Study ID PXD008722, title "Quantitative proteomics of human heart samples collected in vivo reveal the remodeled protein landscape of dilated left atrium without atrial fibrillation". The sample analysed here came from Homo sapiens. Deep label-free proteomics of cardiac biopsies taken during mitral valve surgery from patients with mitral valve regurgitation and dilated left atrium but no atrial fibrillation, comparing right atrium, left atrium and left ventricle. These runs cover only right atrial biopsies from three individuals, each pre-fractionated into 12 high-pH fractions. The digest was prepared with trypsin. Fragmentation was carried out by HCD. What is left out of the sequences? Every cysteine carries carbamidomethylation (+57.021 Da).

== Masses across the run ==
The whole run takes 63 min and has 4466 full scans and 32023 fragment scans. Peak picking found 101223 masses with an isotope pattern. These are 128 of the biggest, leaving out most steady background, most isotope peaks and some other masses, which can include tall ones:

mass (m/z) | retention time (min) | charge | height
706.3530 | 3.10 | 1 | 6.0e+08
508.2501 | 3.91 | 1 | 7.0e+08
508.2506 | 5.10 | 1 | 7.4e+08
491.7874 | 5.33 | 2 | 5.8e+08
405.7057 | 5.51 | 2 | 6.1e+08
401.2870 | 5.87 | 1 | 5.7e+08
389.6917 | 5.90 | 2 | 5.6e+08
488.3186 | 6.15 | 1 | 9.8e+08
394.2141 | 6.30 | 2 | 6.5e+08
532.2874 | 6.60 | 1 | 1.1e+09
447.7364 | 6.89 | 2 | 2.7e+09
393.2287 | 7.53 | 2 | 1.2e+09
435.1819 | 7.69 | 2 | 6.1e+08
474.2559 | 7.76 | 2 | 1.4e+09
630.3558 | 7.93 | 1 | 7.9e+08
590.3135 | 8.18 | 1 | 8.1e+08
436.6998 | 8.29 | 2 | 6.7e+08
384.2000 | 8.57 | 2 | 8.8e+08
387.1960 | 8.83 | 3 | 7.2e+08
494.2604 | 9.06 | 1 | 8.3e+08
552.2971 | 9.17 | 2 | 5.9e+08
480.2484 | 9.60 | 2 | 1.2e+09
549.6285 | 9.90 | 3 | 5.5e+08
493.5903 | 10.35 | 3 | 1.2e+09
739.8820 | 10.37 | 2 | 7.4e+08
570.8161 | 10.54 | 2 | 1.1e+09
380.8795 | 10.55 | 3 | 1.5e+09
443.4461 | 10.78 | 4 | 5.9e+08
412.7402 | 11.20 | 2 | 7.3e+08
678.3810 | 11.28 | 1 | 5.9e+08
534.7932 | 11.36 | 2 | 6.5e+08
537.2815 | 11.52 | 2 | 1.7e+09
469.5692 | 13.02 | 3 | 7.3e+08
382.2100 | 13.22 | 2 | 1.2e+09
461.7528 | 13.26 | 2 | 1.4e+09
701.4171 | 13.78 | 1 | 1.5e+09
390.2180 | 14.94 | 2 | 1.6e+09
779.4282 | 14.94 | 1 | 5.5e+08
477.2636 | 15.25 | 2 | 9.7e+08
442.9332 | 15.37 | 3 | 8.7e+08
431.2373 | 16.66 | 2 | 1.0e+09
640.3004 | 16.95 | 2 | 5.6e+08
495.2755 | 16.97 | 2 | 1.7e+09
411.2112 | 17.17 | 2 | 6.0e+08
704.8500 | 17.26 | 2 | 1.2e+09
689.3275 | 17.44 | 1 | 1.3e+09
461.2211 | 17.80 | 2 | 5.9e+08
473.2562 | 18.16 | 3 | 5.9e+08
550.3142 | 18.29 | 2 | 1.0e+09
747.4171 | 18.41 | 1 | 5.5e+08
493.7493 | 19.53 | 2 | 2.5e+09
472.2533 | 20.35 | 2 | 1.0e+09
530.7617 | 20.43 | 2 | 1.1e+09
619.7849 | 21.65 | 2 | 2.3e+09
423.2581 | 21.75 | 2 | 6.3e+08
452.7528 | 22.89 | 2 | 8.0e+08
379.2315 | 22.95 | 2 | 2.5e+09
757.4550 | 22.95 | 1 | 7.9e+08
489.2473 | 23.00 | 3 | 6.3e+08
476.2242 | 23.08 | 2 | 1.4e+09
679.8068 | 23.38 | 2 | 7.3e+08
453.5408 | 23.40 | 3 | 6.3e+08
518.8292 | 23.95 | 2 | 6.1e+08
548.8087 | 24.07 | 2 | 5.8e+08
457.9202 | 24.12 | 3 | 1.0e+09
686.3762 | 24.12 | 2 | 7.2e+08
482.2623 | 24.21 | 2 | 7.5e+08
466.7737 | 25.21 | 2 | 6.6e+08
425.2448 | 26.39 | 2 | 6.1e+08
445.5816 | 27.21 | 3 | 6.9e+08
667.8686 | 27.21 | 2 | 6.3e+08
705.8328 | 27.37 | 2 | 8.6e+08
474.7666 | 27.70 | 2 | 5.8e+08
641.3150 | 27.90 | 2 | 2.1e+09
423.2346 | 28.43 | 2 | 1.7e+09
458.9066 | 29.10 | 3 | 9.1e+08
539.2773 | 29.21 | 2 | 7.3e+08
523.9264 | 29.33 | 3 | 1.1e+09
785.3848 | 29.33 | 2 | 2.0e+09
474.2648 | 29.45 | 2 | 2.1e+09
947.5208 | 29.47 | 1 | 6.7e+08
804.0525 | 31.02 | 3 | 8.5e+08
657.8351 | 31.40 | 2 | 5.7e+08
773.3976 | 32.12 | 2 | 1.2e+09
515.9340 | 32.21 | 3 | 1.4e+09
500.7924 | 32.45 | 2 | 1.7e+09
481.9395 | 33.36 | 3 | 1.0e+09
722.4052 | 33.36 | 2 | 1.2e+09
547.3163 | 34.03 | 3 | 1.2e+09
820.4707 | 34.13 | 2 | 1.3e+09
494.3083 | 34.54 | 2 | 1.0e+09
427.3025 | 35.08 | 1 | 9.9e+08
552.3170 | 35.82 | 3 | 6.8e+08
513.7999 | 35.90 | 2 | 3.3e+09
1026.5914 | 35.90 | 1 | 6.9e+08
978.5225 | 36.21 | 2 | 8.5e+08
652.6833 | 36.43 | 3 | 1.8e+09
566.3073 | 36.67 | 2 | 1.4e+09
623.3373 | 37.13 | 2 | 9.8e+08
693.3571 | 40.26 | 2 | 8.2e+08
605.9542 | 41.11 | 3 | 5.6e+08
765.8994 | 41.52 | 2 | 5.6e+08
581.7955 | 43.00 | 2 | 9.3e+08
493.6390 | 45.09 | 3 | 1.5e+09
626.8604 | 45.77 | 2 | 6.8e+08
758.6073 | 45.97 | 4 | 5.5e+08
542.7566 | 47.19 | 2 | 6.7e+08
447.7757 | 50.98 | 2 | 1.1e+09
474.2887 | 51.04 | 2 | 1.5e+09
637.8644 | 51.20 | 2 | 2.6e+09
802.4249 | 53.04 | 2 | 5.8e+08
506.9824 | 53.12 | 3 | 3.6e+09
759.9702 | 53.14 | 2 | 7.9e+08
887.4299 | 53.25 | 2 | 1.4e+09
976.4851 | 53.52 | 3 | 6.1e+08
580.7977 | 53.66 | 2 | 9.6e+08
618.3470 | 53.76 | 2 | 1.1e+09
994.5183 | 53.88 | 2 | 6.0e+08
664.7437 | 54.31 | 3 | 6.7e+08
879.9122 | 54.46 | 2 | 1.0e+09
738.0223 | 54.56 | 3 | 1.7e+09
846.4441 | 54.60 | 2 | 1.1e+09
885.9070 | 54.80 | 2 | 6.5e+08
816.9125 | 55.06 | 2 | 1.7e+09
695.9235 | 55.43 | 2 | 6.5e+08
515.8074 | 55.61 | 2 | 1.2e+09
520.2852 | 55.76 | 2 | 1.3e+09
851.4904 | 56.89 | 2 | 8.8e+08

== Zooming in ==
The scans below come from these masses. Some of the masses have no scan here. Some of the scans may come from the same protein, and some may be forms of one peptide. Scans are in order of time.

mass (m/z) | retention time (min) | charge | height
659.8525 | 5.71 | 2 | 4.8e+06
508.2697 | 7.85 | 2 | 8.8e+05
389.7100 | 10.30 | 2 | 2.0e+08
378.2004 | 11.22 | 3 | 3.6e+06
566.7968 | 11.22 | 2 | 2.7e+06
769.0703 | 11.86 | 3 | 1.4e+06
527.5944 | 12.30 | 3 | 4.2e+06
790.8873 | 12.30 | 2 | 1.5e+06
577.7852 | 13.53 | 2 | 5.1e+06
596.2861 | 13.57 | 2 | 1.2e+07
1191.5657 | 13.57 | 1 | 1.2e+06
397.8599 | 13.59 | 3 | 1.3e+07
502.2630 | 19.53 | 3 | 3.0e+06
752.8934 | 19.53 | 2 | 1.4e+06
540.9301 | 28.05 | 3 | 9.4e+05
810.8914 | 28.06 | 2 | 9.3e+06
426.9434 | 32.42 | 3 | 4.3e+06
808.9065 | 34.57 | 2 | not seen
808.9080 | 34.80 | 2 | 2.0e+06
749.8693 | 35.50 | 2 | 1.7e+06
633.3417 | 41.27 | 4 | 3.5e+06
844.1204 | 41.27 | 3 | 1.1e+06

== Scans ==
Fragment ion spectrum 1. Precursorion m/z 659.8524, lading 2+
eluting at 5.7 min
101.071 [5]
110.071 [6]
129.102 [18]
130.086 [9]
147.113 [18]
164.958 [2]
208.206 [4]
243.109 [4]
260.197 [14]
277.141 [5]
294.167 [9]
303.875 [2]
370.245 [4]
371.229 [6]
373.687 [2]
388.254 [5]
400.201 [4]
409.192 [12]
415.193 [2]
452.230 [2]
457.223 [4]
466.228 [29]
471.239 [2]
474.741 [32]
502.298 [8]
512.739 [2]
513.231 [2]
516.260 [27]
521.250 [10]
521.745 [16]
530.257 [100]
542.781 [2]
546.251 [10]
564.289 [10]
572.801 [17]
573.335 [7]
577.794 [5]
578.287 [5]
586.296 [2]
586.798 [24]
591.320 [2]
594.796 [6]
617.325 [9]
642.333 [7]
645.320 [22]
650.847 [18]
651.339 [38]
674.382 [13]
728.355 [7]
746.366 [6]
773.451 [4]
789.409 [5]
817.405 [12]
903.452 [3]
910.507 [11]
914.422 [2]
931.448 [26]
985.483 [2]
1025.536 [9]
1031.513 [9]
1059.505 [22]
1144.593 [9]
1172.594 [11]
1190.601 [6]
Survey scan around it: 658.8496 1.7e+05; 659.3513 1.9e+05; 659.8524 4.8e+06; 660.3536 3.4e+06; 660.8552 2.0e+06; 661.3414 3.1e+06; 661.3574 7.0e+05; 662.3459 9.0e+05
What each peak is:
101.071,immonium Q
110.071,immonium H
129.102,y1-H2O
130.086,y1-NH3
147.113,y1
243.109,int NQ
260.197,y2
277.141,b2-NH3
294.167,b2
370.245,y3-H2O
371.229,y3-NH3
373.687,b6²⁺
388.254,y3
400.201,b7-H2O²⁺
409.192,b3
415.193,int TANQ
457.223,b8-H2O²⁺
466.228,b8²⁺
502.298,y4
521.250,b9-H2O²⁺
521.745,b9-NH3²⁺
530.257,b9²⁺
546.251,b4
573.335,y5
577.794,b10-H2O²⁺
578.287,b10-NH3²⁺
586.798,b10²⁺
591.320,y10²⁺
617.325,a5
645.320,b5
650.847,precursor-H2O²⁺
651.339,precursor-NH3²⁺
674.382,y6
728.355,b6-H2O
746.366,b6
773.451,y7
789.409,a7
817.405,b7
903.452,a8
910.507,y8
914.422,b8-NH3
931.448,b8
1025.536,y9
1031.513,a9
1059.505,b9
1144.593,a10
1172.594,b10
Best hit: HRDHVTANQLK
Match probability: 0.99

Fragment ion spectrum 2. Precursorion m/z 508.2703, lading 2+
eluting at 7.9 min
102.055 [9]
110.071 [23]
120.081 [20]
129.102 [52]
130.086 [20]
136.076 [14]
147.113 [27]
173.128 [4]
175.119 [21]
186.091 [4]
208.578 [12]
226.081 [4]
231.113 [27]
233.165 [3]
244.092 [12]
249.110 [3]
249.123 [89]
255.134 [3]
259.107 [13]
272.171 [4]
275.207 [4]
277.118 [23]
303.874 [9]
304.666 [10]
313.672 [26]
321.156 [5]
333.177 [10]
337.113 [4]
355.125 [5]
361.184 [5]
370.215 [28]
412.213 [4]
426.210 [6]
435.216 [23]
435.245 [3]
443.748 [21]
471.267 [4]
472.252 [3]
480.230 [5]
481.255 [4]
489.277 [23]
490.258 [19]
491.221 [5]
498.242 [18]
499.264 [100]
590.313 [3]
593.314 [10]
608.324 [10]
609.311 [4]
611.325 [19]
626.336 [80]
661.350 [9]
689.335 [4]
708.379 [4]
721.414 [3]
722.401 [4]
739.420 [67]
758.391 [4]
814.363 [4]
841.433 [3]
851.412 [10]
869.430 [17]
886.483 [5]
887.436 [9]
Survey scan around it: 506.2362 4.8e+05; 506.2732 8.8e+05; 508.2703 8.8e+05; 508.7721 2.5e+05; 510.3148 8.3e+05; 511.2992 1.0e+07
What each peak is:
102.055,a1
110.071,immonium H
120.081,immonium F
129.102,y1-H2O
130.086,y1-NH3
147.113,y1
249.123,a2
259.107,b2-H2O
277.118,b2
304.666,y5-H2O²⁺
313.672,y5²⁺
333.177,y3
370.215,y6²⁺
426.210,b7-H2O²⁺
435.216,b7²⁺
443.748,y7²⁺
471.267,y4-H2O
472.252,y4-NH3
480.230,int HRGE
489.277,y4
499.264,precursor-H2O²⁺
608.324,y5-H2O
609.311,y5-NH3
626.336,y5
721.414,y6-H2O
722.401,y6-NH3
739.420,y6
841.433,a7
851.412,b7-H2O
869.430,b7
886.483,y7
Best hit: EFLHRGEK
Match probability: 0.99

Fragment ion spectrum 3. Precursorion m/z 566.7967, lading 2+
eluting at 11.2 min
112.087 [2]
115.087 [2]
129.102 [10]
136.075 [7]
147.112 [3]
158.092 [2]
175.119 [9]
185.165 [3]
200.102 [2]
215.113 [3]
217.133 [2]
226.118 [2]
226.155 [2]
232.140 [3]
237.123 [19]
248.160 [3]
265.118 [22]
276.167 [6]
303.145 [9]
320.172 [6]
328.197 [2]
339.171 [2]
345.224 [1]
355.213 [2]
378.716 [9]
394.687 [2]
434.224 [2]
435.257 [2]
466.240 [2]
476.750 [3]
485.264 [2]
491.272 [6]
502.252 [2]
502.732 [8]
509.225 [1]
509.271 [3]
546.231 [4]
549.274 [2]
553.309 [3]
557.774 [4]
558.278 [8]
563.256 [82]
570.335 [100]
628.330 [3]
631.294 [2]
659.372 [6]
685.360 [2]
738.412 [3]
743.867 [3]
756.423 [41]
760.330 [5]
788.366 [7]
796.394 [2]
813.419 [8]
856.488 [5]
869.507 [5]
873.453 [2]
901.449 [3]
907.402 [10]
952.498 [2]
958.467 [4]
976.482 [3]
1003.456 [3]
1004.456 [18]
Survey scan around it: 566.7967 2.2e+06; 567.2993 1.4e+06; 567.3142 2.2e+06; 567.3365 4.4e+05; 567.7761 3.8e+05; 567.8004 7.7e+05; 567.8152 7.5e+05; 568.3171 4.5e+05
What each peak is:
112.087,immonium R-NH3
136.075,immonium Y
158.092,y1-NH3
175.119,y1
215.113,y2-NH3
226.118,int PQ
232.140,y2
303.145,b2-NH3
320.172,b2
328.197,y3-NH3
345.224,y3
394.687,b6²⁺
476.750,y8-NH3²⁺
485.264,y8²⁺
546.231,b4-NH3
553.309,y5-NH3
558.278,precursor-NH3²⁺
563.256,b4
570.335,y5
685.360,y6
788.366,b6
796.394,y7-NH3
813.419,y7
873.453,a7
901.449,b7
952.498,y8-NH3
958.467,b8
Best hit: YRQDPQLGR
Match probability: 0.99
Likely interfering peptide: TYIPPKGETK/2 at m/z 567.31, with y1 147.112, y2 248.160, b2 265.118, y4 434.224, y6 659.372, y7 756.423, y8 869.507

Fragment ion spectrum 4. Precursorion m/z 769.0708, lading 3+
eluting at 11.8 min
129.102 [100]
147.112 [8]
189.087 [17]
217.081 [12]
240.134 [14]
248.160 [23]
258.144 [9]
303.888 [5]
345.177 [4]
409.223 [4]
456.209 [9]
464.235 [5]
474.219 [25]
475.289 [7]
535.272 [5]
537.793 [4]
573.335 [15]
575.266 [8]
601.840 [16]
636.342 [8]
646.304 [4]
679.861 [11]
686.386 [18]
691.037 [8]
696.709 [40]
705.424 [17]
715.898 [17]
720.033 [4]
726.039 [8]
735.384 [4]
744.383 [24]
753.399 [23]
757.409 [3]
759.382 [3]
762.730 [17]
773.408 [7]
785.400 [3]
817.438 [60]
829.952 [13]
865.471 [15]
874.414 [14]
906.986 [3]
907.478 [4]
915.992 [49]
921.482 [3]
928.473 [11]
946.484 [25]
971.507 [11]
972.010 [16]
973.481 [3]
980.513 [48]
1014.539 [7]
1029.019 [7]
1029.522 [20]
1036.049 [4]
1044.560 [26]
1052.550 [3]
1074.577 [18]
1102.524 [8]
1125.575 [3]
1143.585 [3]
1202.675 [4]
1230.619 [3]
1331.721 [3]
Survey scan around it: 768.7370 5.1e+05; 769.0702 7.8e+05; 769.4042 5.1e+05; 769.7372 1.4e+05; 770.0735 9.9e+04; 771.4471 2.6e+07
What each peak is: none made
Best hit: unknown

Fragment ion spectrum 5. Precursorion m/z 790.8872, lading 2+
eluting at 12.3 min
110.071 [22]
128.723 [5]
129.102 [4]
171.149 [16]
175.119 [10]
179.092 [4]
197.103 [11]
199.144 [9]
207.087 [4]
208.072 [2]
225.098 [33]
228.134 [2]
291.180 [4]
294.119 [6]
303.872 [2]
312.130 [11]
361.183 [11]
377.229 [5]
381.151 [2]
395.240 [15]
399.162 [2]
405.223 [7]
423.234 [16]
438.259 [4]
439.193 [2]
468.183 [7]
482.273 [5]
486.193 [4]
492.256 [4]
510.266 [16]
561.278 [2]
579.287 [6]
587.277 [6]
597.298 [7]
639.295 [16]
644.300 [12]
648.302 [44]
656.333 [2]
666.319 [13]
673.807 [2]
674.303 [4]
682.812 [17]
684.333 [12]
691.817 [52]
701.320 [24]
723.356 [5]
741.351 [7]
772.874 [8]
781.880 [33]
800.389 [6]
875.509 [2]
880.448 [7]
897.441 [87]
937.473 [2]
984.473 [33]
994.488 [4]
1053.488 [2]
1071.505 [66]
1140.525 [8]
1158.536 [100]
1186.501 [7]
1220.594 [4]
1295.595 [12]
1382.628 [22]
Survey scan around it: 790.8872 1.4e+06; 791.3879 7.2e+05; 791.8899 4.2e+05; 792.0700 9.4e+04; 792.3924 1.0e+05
What each peak is:
110.071,immonium H
171.149,a2
175.119,y1
197.103,int SH-CO
199.144,b2
207.087,int SH-H2O
225.098,int SH
294.119,int SHS-H2O
312.130,int SHS
361.183,y3
395.240,a4
399.162,int SHSS
405.223,b4-H2O
423.234,b4
482.273,a5
492.256,b5-H2O
510.266,b5
579.287,b6-H2O
587.277,y5
597.298,b6
639.295,y13-H2O²⁺
644.300,y6
648.302,y13²⁺
656.333,a7
666.319,b7-H2O
682.812,y14-H2O²⁺
684.333,b7
691.817,y14²⁺
701.320,y7
741.351,y15²⁺
781.880,precursor-H2O²⁺
800.389,y8
880.448,b9
897.441,y9
937.473,b10
984.473,y10
994.488,b11
1053.488,y11-H2O
1071.505,y11
1140.525,y12-H2O
1158.536,y12
1220.594,b13
1295.595,y13
1382.628,y14
Best hit: VVSHSSSPVGGPEGER
Match probability: 0.99

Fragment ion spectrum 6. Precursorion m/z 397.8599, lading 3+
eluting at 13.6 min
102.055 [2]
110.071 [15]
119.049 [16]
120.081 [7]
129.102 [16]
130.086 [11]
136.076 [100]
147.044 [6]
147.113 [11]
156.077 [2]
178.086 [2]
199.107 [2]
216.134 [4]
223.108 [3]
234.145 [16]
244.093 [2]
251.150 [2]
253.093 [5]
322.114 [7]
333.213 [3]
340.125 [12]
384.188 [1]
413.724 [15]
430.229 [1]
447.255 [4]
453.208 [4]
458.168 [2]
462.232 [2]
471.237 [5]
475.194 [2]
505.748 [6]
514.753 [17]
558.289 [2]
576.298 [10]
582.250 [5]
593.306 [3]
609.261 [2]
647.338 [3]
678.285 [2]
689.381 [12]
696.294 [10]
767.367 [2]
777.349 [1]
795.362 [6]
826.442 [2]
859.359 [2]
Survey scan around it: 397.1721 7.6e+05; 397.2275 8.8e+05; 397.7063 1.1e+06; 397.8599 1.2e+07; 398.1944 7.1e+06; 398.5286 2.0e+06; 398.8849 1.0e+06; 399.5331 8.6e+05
What each peak is:
102.055,immonium E
110.071,immonium H
129.102,y1-H2O
130.086,y1-NH3
136.076,immonium Y
147.113,y1
216.134,y2-H2O
223.108,a2
234.145,y2
244.093,int EN
251.150,int HL
253.093,int DH
322.114,int SDH-H2O
333.213,y3
340.125,int SDH
413.724,y7²⁺
430.229,y4-NH3
447.255,y4
453.208,int SDHL
462.232,y8-H2O²⁺
471.237,y8²⁺
505.748,y9-H2O²⁺
514.753,y9²⁺
558.289,y5-H2O
576.298,y5
689.381,y6
826.442,y7
859.359,b7
Best hit: YSDHLENVSK
Match probability: 0.99

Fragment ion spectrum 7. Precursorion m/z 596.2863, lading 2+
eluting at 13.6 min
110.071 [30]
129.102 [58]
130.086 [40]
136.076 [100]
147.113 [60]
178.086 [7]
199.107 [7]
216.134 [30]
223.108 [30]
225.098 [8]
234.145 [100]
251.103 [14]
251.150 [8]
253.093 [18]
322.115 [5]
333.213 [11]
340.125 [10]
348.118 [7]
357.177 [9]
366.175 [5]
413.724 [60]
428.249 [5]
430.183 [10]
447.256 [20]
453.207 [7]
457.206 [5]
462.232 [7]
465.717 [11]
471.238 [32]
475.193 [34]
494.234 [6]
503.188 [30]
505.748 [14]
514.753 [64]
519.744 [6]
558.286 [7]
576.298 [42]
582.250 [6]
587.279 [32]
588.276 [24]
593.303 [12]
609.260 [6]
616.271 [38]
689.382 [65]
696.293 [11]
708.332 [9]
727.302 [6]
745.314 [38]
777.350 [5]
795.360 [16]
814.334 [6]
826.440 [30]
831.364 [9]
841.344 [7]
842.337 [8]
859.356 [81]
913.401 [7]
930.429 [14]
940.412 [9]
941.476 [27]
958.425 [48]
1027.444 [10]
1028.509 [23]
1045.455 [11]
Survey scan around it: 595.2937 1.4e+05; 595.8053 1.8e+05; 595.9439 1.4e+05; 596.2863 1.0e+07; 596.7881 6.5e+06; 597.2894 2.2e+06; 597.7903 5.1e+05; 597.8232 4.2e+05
Same neutral mass as scan 6, at another charge and at about the same time. Recurring here: that scan's y3, y4, y5, y6, y7, y7²⁺, y8²⁺ and y9²⁺.
What each peak is:
110.071,immonium H
129.102,y1-H2O
130.086,y1-NH3
136.076,immonium Y
147.113,y1
216.134,y2-H2O
223.108,a2
225.098,int DH-CO
234.145,y2
251.103,b2
251.150,int HL
253.093,int DH
322.115,int SDH-H2O
333.213,y3
340.125,int SDH
348.118,b3-H2O
357.177,int LEN
366.175,int DHL
413.724,y7²⁺
430.183,b7²⁺
447.256,y4
453.207,int SDHL
462.232,y8-H2O²⁺
471.238,y8²⁺
475.193,a4
494.234,int HLEN
503.188,b4
505.748,y9-H2O²⁺
514.753,y9²⁺
558.286,y5-H2O
576.298,y5
587.279,precursor-H2O²⁺
588.276,a5
616.271,b5
689.382,y6
727.302,b6-H2O
745.314,b6
826.440,y7
831.364,a7
841.344,b7-H2O
842.337,b7-NH3
859.356,b7
930.429,a8
940.412,b8-H2O
941.476,y8
958.425,b8
1027.444,b9-H2O
1028.509,y9
1045.455,b9
Best hit: YSDHLENVSK
Match probability: 0.99

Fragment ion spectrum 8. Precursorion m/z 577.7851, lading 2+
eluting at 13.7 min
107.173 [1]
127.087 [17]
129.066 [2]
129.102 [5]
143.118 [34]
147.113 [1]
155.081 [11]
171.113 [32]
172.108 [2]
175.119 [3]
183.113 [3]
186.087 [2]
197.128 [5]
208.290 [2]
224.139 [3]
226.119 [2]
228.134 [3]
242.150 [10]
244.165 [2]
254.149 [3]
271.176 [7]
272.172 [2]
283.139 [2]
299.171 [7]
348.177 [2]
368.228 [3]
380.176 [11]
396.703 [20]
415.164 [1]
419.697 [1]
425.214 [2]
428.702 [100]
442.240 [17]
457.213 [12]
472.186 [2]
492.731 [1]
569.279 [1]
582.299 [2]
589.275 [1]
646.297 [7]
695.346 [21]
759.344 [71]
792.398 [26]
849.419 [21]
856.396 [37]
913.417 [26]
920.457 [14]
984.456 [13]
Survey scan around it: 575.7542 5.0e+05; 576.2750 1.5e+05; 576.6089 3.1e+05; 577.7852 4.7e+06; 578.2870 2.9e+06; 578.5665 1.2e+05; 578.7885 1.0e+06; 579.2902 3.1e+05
What each peak is: none made
Best hit: none found

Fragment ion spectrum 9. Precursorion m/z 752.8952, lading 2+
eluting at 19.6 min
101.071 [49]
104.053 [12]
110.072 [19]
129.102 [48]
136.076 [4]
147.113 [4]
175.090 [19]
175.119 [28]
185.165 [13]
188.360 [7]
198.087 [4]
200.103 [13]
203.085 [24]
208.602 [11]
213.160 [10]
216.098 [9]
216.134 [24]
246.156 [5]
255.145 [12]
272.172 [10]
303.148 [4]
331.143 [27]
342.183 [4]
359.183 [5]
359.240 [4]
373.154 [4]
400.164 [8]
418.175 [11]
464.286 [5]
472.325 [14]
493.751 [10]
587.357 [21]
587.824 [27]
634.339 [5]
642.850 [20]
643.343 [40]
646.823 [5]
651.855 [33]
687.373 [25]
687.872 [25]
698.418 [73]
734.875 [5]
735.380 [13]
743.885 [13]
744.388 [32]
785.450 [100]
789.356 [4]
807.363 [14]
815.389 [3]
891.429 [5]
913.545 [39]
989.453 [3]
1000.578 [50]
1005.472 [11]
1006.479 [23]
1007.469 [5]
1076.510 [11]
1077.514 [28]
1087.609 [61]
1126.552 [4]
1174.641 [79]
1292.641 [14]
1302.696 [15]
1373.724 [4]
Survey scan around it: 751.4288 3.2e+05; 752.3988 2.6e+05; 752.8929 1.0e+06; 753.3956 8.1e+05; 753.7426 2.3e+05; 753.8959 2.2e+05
What each peak is:
101.071,immonium Q
104.053,immonium M
175.090,a2
175.119,y1
198.087,int QS-H2O
200.103,int AQ
203.085,b2
216.098,int QS
216.134,int SK
246.156,y2
303.148,a3
331.143,b3
359.240,y3
400.164,b4-H2O
418.175,b4
472.325,y4
587.824,y11²⁺
642.850,y12-H2O²⁺
643.343,y12-NH3²⁺
651.855,y12²⁺
687.373,y13²⁺
687.872,y13²⁺+i
698.418,y6
743.885,precursor-H2O²⁺
785.450,y7
789.356,b8-H2O
807.363,b8
913.545,y8
1000.578,y9
1087.609,y10
1174.641,y11
1302.696,y12
1373.724,y13
Best hit: MAQSSSKSPELLAR
Match probability: 0.99

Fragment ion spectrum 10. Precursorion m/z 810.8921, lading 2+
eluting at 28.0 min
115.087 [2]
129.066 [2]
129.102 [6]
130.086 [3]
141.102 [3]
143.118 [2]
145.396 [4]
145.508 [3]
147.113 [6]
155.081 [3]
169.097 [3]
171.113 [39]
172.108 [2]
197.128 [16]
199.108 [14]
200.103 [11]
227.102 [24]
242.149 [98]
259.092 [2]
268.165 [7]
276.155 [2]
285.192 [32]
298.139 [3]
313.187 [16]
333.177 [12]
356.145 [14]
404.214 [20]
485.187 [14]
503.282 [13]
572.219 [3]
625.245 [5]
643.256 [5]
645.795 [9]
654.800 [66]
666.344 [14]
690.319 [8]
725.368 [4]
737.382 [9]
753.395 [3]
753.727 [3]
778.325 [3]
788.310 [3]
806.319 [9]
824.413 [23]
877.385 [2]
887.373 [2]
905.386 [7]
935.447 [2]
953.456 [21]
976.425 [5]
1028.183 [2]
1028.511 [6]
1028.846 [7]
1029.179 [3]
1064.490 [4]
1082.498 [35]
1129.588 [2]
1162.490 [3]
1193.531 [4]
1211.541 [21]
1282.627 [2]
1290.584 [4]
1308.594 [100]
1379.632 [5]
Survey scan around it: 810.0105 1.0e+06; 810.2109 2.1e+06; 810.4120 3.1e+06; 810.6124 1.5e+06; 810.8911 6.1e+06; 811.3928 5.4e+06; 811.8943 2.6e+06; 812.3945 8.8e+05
What each peak is:
129.066,int GA
129.102,y1-H2O
130.086,y1-NH3
141.102,int AP-CO
143.118,a2
147.113,y1
169.097,int AP
171.113,b2
199.108,int PE-CO
200.103,int GAA
227.102,int PE
242.149,b3
259.092,int EE
276.155,y2
285.192,a4
298.139,int APE
313.187,b4
333.177,y3
356.145,int PEE
404.214,y4
485.187,int PEEE
503.282,y5
572.219,int PEEES
643.256,int PEEESA
645.795,y12-H2O²⁺
654.800,y12²⁺
666.344,y6
690.319,y13²⁺
737.382,y7
824.413,y8
935.447,y9-H2O
953.456,y9
1064.490,y10-H2O
1082.498,y10
1193.531,y11-H2O
1211.541,y11
1290.584,y12-H2O
1308.594,y12
1379.632,y13
Best hit: LGAAPEEESAYVAGEK
Match probability: 0.99

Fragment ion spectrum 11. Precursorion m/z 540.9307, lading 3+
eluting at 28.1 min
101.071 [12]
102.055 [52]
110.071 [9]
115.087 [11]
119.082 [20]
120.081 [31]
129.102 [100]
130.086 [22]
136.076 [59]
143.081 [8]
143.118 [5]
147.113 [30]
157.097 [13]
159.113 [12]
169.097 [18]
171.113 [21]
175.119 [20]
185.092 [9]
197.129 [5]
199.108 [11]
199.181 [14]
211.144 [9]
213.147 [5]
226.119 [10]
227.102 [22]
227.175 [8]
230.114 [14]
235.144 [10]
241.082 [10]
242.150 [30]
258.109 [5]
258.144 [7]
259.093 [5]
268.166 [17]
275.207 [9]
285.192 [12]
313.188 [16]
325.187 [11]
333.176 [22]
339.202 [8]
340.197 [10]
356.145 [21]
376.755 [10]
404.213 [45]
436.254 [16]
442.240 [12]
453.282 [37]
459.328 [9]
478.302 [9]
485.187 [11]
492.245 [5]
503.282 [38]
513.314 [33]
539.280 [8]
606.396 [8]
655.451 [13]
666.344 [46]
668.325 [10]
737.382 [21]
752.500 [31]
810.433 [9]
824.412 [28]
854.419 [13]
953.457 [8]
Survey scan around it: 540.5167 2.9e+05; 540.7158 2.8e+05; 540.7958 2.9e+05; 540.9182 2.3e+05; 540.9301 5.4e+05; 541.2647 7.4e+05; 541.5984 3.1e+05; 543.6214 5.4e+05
The same neutral mass as scan 10, in a different charge state and at about the same time. The peaks in common include that scan's y1, y3, y4, y5, y6, y7, y8 and y9.
What each peak is:
102.055,immonium E
129.102,y1-H2O
130.086,y1-NH3
136.076,immonium Y
143.118,a2
147.113,y1
171.113,b2
242.150,b3
258.109,int AGE
258.144,y2-H2O
285.192,a4
313.188,b4
333.176,y3
356.145,int PEE
404.213,y4
485.187,int PEEE
503.282,y5
539.280,b6
666.344,y6
668.325,b7
737.382,y7
824.412,y8
953.457,y9
Best hit: LGAAPEEESAYVAGEK
Match probability: 0.99

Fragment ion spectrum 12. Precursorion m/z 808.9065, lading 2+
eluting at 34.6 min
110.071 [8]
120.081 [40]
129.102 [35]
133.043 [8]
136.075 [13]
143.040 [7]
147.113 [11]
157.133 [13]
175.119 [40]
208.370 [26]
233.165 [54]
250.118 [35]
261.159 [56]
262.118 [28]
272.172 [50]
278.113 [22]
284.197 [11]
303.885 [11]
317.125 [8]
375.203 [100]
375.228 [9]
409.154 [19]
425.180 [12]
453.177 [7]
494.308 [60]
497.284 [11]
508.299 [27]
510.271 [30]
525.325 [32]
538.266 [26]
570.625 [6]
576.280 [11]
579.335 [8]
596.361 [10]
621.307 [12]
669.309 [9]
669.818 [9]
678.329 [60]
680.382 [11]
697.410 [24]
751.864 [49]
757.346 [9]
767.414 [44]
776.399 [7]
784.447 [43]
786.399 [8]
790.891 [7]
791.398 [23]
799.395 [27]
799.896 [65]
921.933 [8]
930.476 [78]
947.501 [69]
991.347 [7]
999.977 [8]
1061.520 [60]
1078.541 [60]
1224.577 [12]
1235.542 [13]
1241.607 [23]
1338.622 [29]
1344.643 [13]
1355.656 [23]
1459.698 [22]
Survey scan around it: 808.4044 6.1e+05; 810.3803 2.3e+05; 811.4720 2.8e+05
What each peak is:
120.081,immonium F
136.075,immonium Y
175.119,y1
233.165,a2
250.118,int NY-CO
261.159,b2
262.118,int FN
272.172,y2
278.113,int NY
375.203,b3
409.154,int NYM
425.180,int FNY
508.299,y4-NH3
510.271,a4
525.325,y4
538.266,b4
579.335,y5-NH3
596.361,y5
621.307,y10²⁺
669.309,b5
669.818,y11-NH3²⁺
678.329,y11²⁺
680.382,y6-NH3
697.410,y6
751.864,y12²⁺
767.414,y7-NH3
784.447,y7
799.395,precursor-H2O²⁺
799.896,precursor-NH3²⁺
930.476,y8-NH3
947.501,y8
1061.520,y9-NH3
1078.541,y9
1224.577,y10-NH3
1241.607,y10
1338.622,y11-NH3
1344.643,b11
1355.656,y11
Best hit: LFNYMYSTAPRPR isolated at M+1
Match probability: 0.99

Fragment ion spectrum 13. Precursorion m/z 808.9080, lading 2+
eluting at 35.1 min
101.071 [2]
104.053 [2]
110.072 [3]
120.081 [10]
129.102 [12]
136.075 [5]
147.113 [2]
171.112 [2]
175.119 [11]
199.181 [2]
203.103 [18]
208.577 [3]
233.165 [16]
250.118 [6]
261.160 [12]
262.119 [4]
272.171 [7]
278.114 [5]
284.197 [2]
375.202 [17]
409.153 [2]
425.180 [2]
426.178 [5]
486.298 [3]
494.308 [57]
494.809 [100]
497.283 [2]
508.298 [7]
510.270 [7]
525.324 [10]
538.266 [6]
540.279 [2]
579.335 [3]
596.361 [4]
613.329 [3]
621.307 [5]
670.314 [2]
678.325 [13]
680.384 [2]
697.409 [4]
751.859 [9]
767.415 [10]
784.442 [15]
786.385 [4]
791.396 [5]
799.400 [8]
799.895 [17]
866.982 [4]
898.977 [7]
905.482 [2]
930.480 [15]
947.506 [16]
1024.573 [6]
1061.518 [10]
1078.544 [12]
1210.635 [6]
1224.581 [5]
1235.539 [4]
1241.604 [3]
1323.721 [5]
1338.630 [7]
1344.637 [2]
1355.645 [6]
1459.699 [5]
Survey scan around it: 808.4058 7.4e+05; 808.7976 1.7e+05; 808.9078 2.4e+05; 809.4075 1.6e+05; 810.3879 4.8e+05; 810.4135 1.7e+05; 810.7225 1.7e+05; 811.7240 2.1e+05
What each peak is:
104.053,immonium M
120.081,immonium F
136.075,immonium Y
175.119,y1
233.165,a2
250.118,int NY-CO
261.160,b2
262.119,int FN
272.171,y2
278.114,int NY
375.202,b3
409.153,int NYM
425.180,int FNY
508.298,y4-NH3
510.270,a4
525.324,y4
538.266,b4
579.335,y5-NH3
596.361,y5
621.307,y10²⁺
678.325,y11²⁺
680.384,y6-NH3
697.409,y6
751.859,y12²⁺
767.415,y7-NH3
784.442,y7
799.400,precursor-H2O²⁺
799.895,precursor-NH3²⁺
930.480,y8-NH3
947.506,y8
1061.518,y9-NH3
1078.544,y9
1224.581,y10-NH3
1241.604,y10
1338.630,y11-NH3
1344.637,b11
1355.645,y11
Best hit: LFNYMYSTAPRPR isolated at M+1
Match probability: 0.99

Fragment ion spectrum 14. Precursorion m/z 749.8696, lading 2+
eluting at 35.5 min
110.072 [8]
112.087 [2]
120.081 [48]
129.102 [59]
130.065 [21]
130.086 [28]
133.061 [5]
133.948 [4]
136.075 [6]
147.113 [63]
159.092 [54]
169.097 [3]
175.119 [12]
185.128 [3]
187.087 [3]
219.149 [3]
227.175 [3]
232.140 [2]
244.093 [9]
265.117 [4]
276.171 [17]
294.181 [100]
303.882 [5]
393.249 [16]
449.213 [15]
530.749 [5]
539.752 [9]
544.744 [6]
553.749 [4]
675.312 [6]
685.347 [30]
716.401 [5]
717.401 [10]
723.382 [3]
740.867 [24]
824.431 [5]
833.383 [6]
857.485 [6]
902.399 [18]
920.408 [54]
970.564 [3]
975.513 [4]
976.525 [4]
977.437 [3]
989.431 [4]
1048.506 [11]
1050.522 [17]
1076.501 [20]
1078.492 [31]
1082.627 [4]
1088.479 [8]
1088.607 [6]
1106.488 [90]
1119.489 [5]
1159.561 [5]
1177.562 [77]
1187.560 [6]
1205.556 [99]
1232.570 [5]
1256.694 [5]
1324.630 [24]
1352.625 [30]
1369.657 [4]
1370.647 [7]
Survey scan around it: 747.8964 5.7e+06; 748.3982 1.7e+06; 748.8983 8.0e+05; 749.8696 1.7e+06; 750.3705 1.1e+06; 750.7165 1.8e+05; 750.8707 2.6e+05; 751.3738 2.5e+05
What each peak is:
112.087,immonium R-NH3
120.081,immonium F
129.102,y1-H2O
130.086,y1-NH3
136.075,immonium Y
147.113,y1
159.092,immonium W
265.117,a2
276.171,y2-H2O
294.181,y2
393.249,y3
449.213,b3
544.744,b9-H2O²⁺
553.749,b9²⁺
675.312,b5
685.347,y11²⁺
723.382,y6
740.867,precursor-H2O²⁺
824.431,y7
833.383,b7
902.399,b8-H2O
920.408,b8
1050.522,y9
1078.492,a9
1088.479,b9-H2O
1106.488,b9
1177.562,a10
1205.556,b10
1324.630,a11
1352.625,b11
Best hit: EYRPETGSWVFK
Match probability: 0.99

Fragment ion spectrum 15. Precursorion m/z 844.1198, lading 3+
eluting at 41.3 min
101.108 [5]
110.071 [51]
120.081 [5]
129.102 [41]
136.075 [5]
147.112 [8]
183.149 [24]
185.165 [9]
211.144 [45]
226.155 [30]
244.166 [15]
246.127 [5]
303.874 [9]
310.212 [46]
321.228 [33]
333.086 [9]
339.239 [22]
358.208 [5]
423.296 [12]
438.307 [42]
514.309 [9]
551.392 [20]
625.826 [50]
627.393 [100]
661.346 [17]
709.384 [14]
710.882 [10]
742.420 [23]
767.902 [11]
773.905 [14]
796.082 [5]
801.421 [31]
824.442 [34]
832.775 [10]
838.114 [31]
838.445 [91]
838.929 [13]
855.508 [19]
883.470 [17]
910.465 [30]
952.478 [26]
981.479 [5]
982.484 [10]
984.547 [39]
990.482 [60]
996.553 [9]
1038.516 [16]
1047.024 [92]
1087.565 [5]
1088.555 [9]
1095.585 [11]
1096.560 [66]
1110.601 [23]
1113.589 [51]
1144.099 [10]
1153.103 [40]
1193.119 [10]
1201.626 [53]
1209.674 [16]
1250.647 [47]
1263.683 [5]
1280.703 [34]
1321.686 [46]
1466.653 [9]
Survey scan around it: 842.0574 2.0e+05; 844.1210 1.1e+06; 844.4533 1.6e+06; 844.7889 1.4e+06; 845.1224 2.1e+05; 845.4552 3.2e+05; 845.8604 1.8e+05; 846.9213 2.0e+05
What each peak is:
101.108,a1
110.071,immonium H
129.102,y1-H2O
147.112,y1
211.144,b4-NH3²⁺
226.155,b2
244.166,y2
310.212,int PLV
321.228,b3-H2O
333.086,int CGD
339.239,b3
358.208,y3
423.296,int PLVL
438.307,b4
514.309,y4
551.392,b5
625.826,y10²⁺
627.393,y5
661.346,y11²⁺
709.384,b13²⁺
710.882,y12²⁺
742.420,y6
767.902,y13²⁺
773.905,b14²⁺
801.421,y21³⁺
824.442,y14²⁺
838.114,precursor-H2O³⁺
838.445,precursor-NH3³⁺
855.508,y7
883.470,b8
910.465,y16²⁺
952.478,b17²⁺
981.479,y17-H2O²⁺
984.547,y8
990.482,y17²⁺
996.553,b9
1038.516,y18-NH3²⁺
1047.024,y18²⁺
1095.585,y9-H2O
1096.560,y19²⁺
1110.601,b10
1113.589,y9
1144.099,b20²⁺
1153.103,y20²⁺
1193.119,y21-NH3²⁺
1201.626,y21²⁺
1209.674,b11
1250.647,y10
1263.683,b12-NH3
1280.703,b12
1321.686,y11
Best hit: KPLVLCGDLNVAHEEIDLRNPK
Match probability: 0.99

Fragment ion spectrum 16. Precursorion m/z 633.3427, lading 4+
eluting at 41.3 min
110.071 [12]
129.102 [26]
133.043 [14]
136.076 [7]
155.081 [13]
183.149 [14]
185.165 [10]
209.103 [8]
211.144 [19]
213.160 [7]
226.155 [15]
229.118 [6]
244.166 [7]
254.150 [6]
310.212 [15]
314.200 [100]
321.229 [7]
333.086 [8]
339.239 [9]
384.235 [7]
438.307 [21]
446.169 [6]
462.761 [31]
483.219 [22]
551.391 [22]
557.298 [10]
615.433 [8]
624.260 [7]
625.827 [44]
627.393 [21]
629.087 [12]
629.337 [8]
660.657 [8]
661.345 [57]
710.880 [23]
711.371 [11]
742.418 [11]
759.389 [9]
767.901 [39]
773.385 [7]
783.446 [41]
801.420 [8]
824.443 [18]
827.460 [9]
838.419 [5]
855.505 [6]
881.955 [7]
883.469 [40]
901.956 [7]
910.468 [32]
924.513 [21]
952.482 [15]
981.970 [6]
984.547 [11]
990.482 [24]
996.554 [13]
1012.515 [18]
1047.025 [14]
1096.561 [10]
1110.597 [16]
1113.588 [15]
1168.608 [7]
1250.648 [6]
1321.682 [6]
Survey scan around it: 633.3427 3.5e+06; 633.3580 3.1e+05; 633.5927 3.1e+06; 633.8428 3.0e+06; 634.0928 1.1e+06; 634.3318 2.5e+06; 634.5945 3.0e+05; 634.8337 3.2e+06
The same neutral mass as scan 15, in a different charge state and at about the same time. The peaks in common include that scan's y12²⁺, y13²⁺, y14²⁺, y16²⁺, y17²⁺, y18²⁺, y19²⁺ and y21³⁺.
What each peak is:
110.071,immonium H
129.102,y1-H2O
133.043,immonium C(cam)
185.165,int LV-CO
209.103,int AH
211.144,b4-NH3²⁺
213.160,int LV
226.155,b2
229.118,int DL
244.166,y2
310.212,int PLV
314.200,y5²⁺
321.229,b3-H2O
333.086,int CGD
339.239,b3
384.235,int LRN
438.307,b4
446.169,int LCGD
551.391,b5
557.298,y9²⁺
625.827,y10²⁺
627.393,y5
629.087,precursor-NH3⁴⁺
629.337,precursor-NH3⁴⁺+i
660.657,y17³⁺
661.345,y11²⁺
710.880,y12²⁺
742.418,y6
759.389,y13-NH3²⁺
767.901,y13²⁺
801.420,y21³⁺
824.443,y14²⁺
838.419,b15²⁺
855.505,y7
881.955,y15²⁺
883.469,b8
901.956,y16-NH3²⁺
910.468,y16²⁺
952.482,b17²⁺
981.970,y17-NH3²⁺
984.547,y8
990.482,y17²⁺
996.554,b9
1047.025,y18²⁺
1096.561,y19²⁺
1110.597,b10
1113.588,y9
1250.648,y10
1321.682,y11
Best hit: KPLVLCGDLNVAHEEIDLRNPK
Match probability: 0.99

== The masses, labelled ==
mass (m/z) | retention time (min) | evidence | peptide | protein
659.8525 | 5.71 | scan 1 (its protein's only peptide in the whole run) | HRDHVTANQLK | NBEA (rests on one peptide)
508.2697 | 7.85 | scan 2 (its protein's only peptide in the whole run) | EFLHRGEK | HTRA2 (rests on one peptide)
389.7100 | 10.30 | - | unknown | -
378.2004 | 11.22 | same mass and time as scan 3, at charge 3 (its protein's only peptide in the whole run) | YRQDPQLGR | SIL1 (rests on one peptide)
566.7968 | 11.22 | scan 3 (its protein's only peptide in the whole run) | YRQDPQLGR | SIL1 (rests on one peptide)
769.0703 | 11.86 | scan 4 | unknown | -
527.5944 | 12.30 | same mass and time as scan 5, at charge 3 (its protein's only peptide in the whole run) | VVSHSSSPVGGPEGER | GPRIN3 (rests on one peptide)
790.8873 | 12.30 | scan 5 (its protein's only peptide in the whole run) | VVSHSSSPVGGPEGER | GPRIN3 (rests on one peptide)
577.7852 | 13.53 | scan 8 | unknown | -
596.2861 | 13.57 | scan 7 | YSDHLENVSK | TRIM55
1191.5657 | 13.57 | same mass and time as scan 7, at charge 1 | YSDHLENVSK | TRIM55
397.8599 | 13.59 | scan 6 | YSDHLENVSK | TRIM55
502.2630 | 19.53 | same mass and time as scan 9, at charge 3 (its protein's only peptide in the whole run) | MAQSSSKSPELLAR | CUL1 (rests on one peptide)
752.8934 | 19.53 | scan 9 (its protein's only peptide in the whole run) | MAQSSSKSPELLAR | CUL1 (rests on one peptide)
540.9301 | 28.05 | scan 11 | LGAAPEEESAYVAGEK | NSFL1C
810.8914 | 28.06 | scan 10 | LGAAPEEESAYVAGEK | NSFL1C
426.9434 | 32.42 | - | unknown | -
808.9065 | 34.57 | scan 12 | LFNYMYSTAPRPR isolated at M+1 | PDK1
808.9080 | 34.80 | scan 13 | LFNYMYSTAPRPR isolated at M+1 | PDK1
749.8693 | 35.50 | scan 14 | EYRPETGSWVFK | NUP98
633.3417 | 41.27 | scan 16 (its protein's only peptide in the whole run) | KPLVLCGDLNVAHEEIDLRNPK | APEX1 (rests on one peptide)
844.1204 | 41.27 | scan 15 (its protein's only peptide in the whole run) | KPLVLCGDLNVAHEEIDLRNPK | APEX1 (rests on one peptide)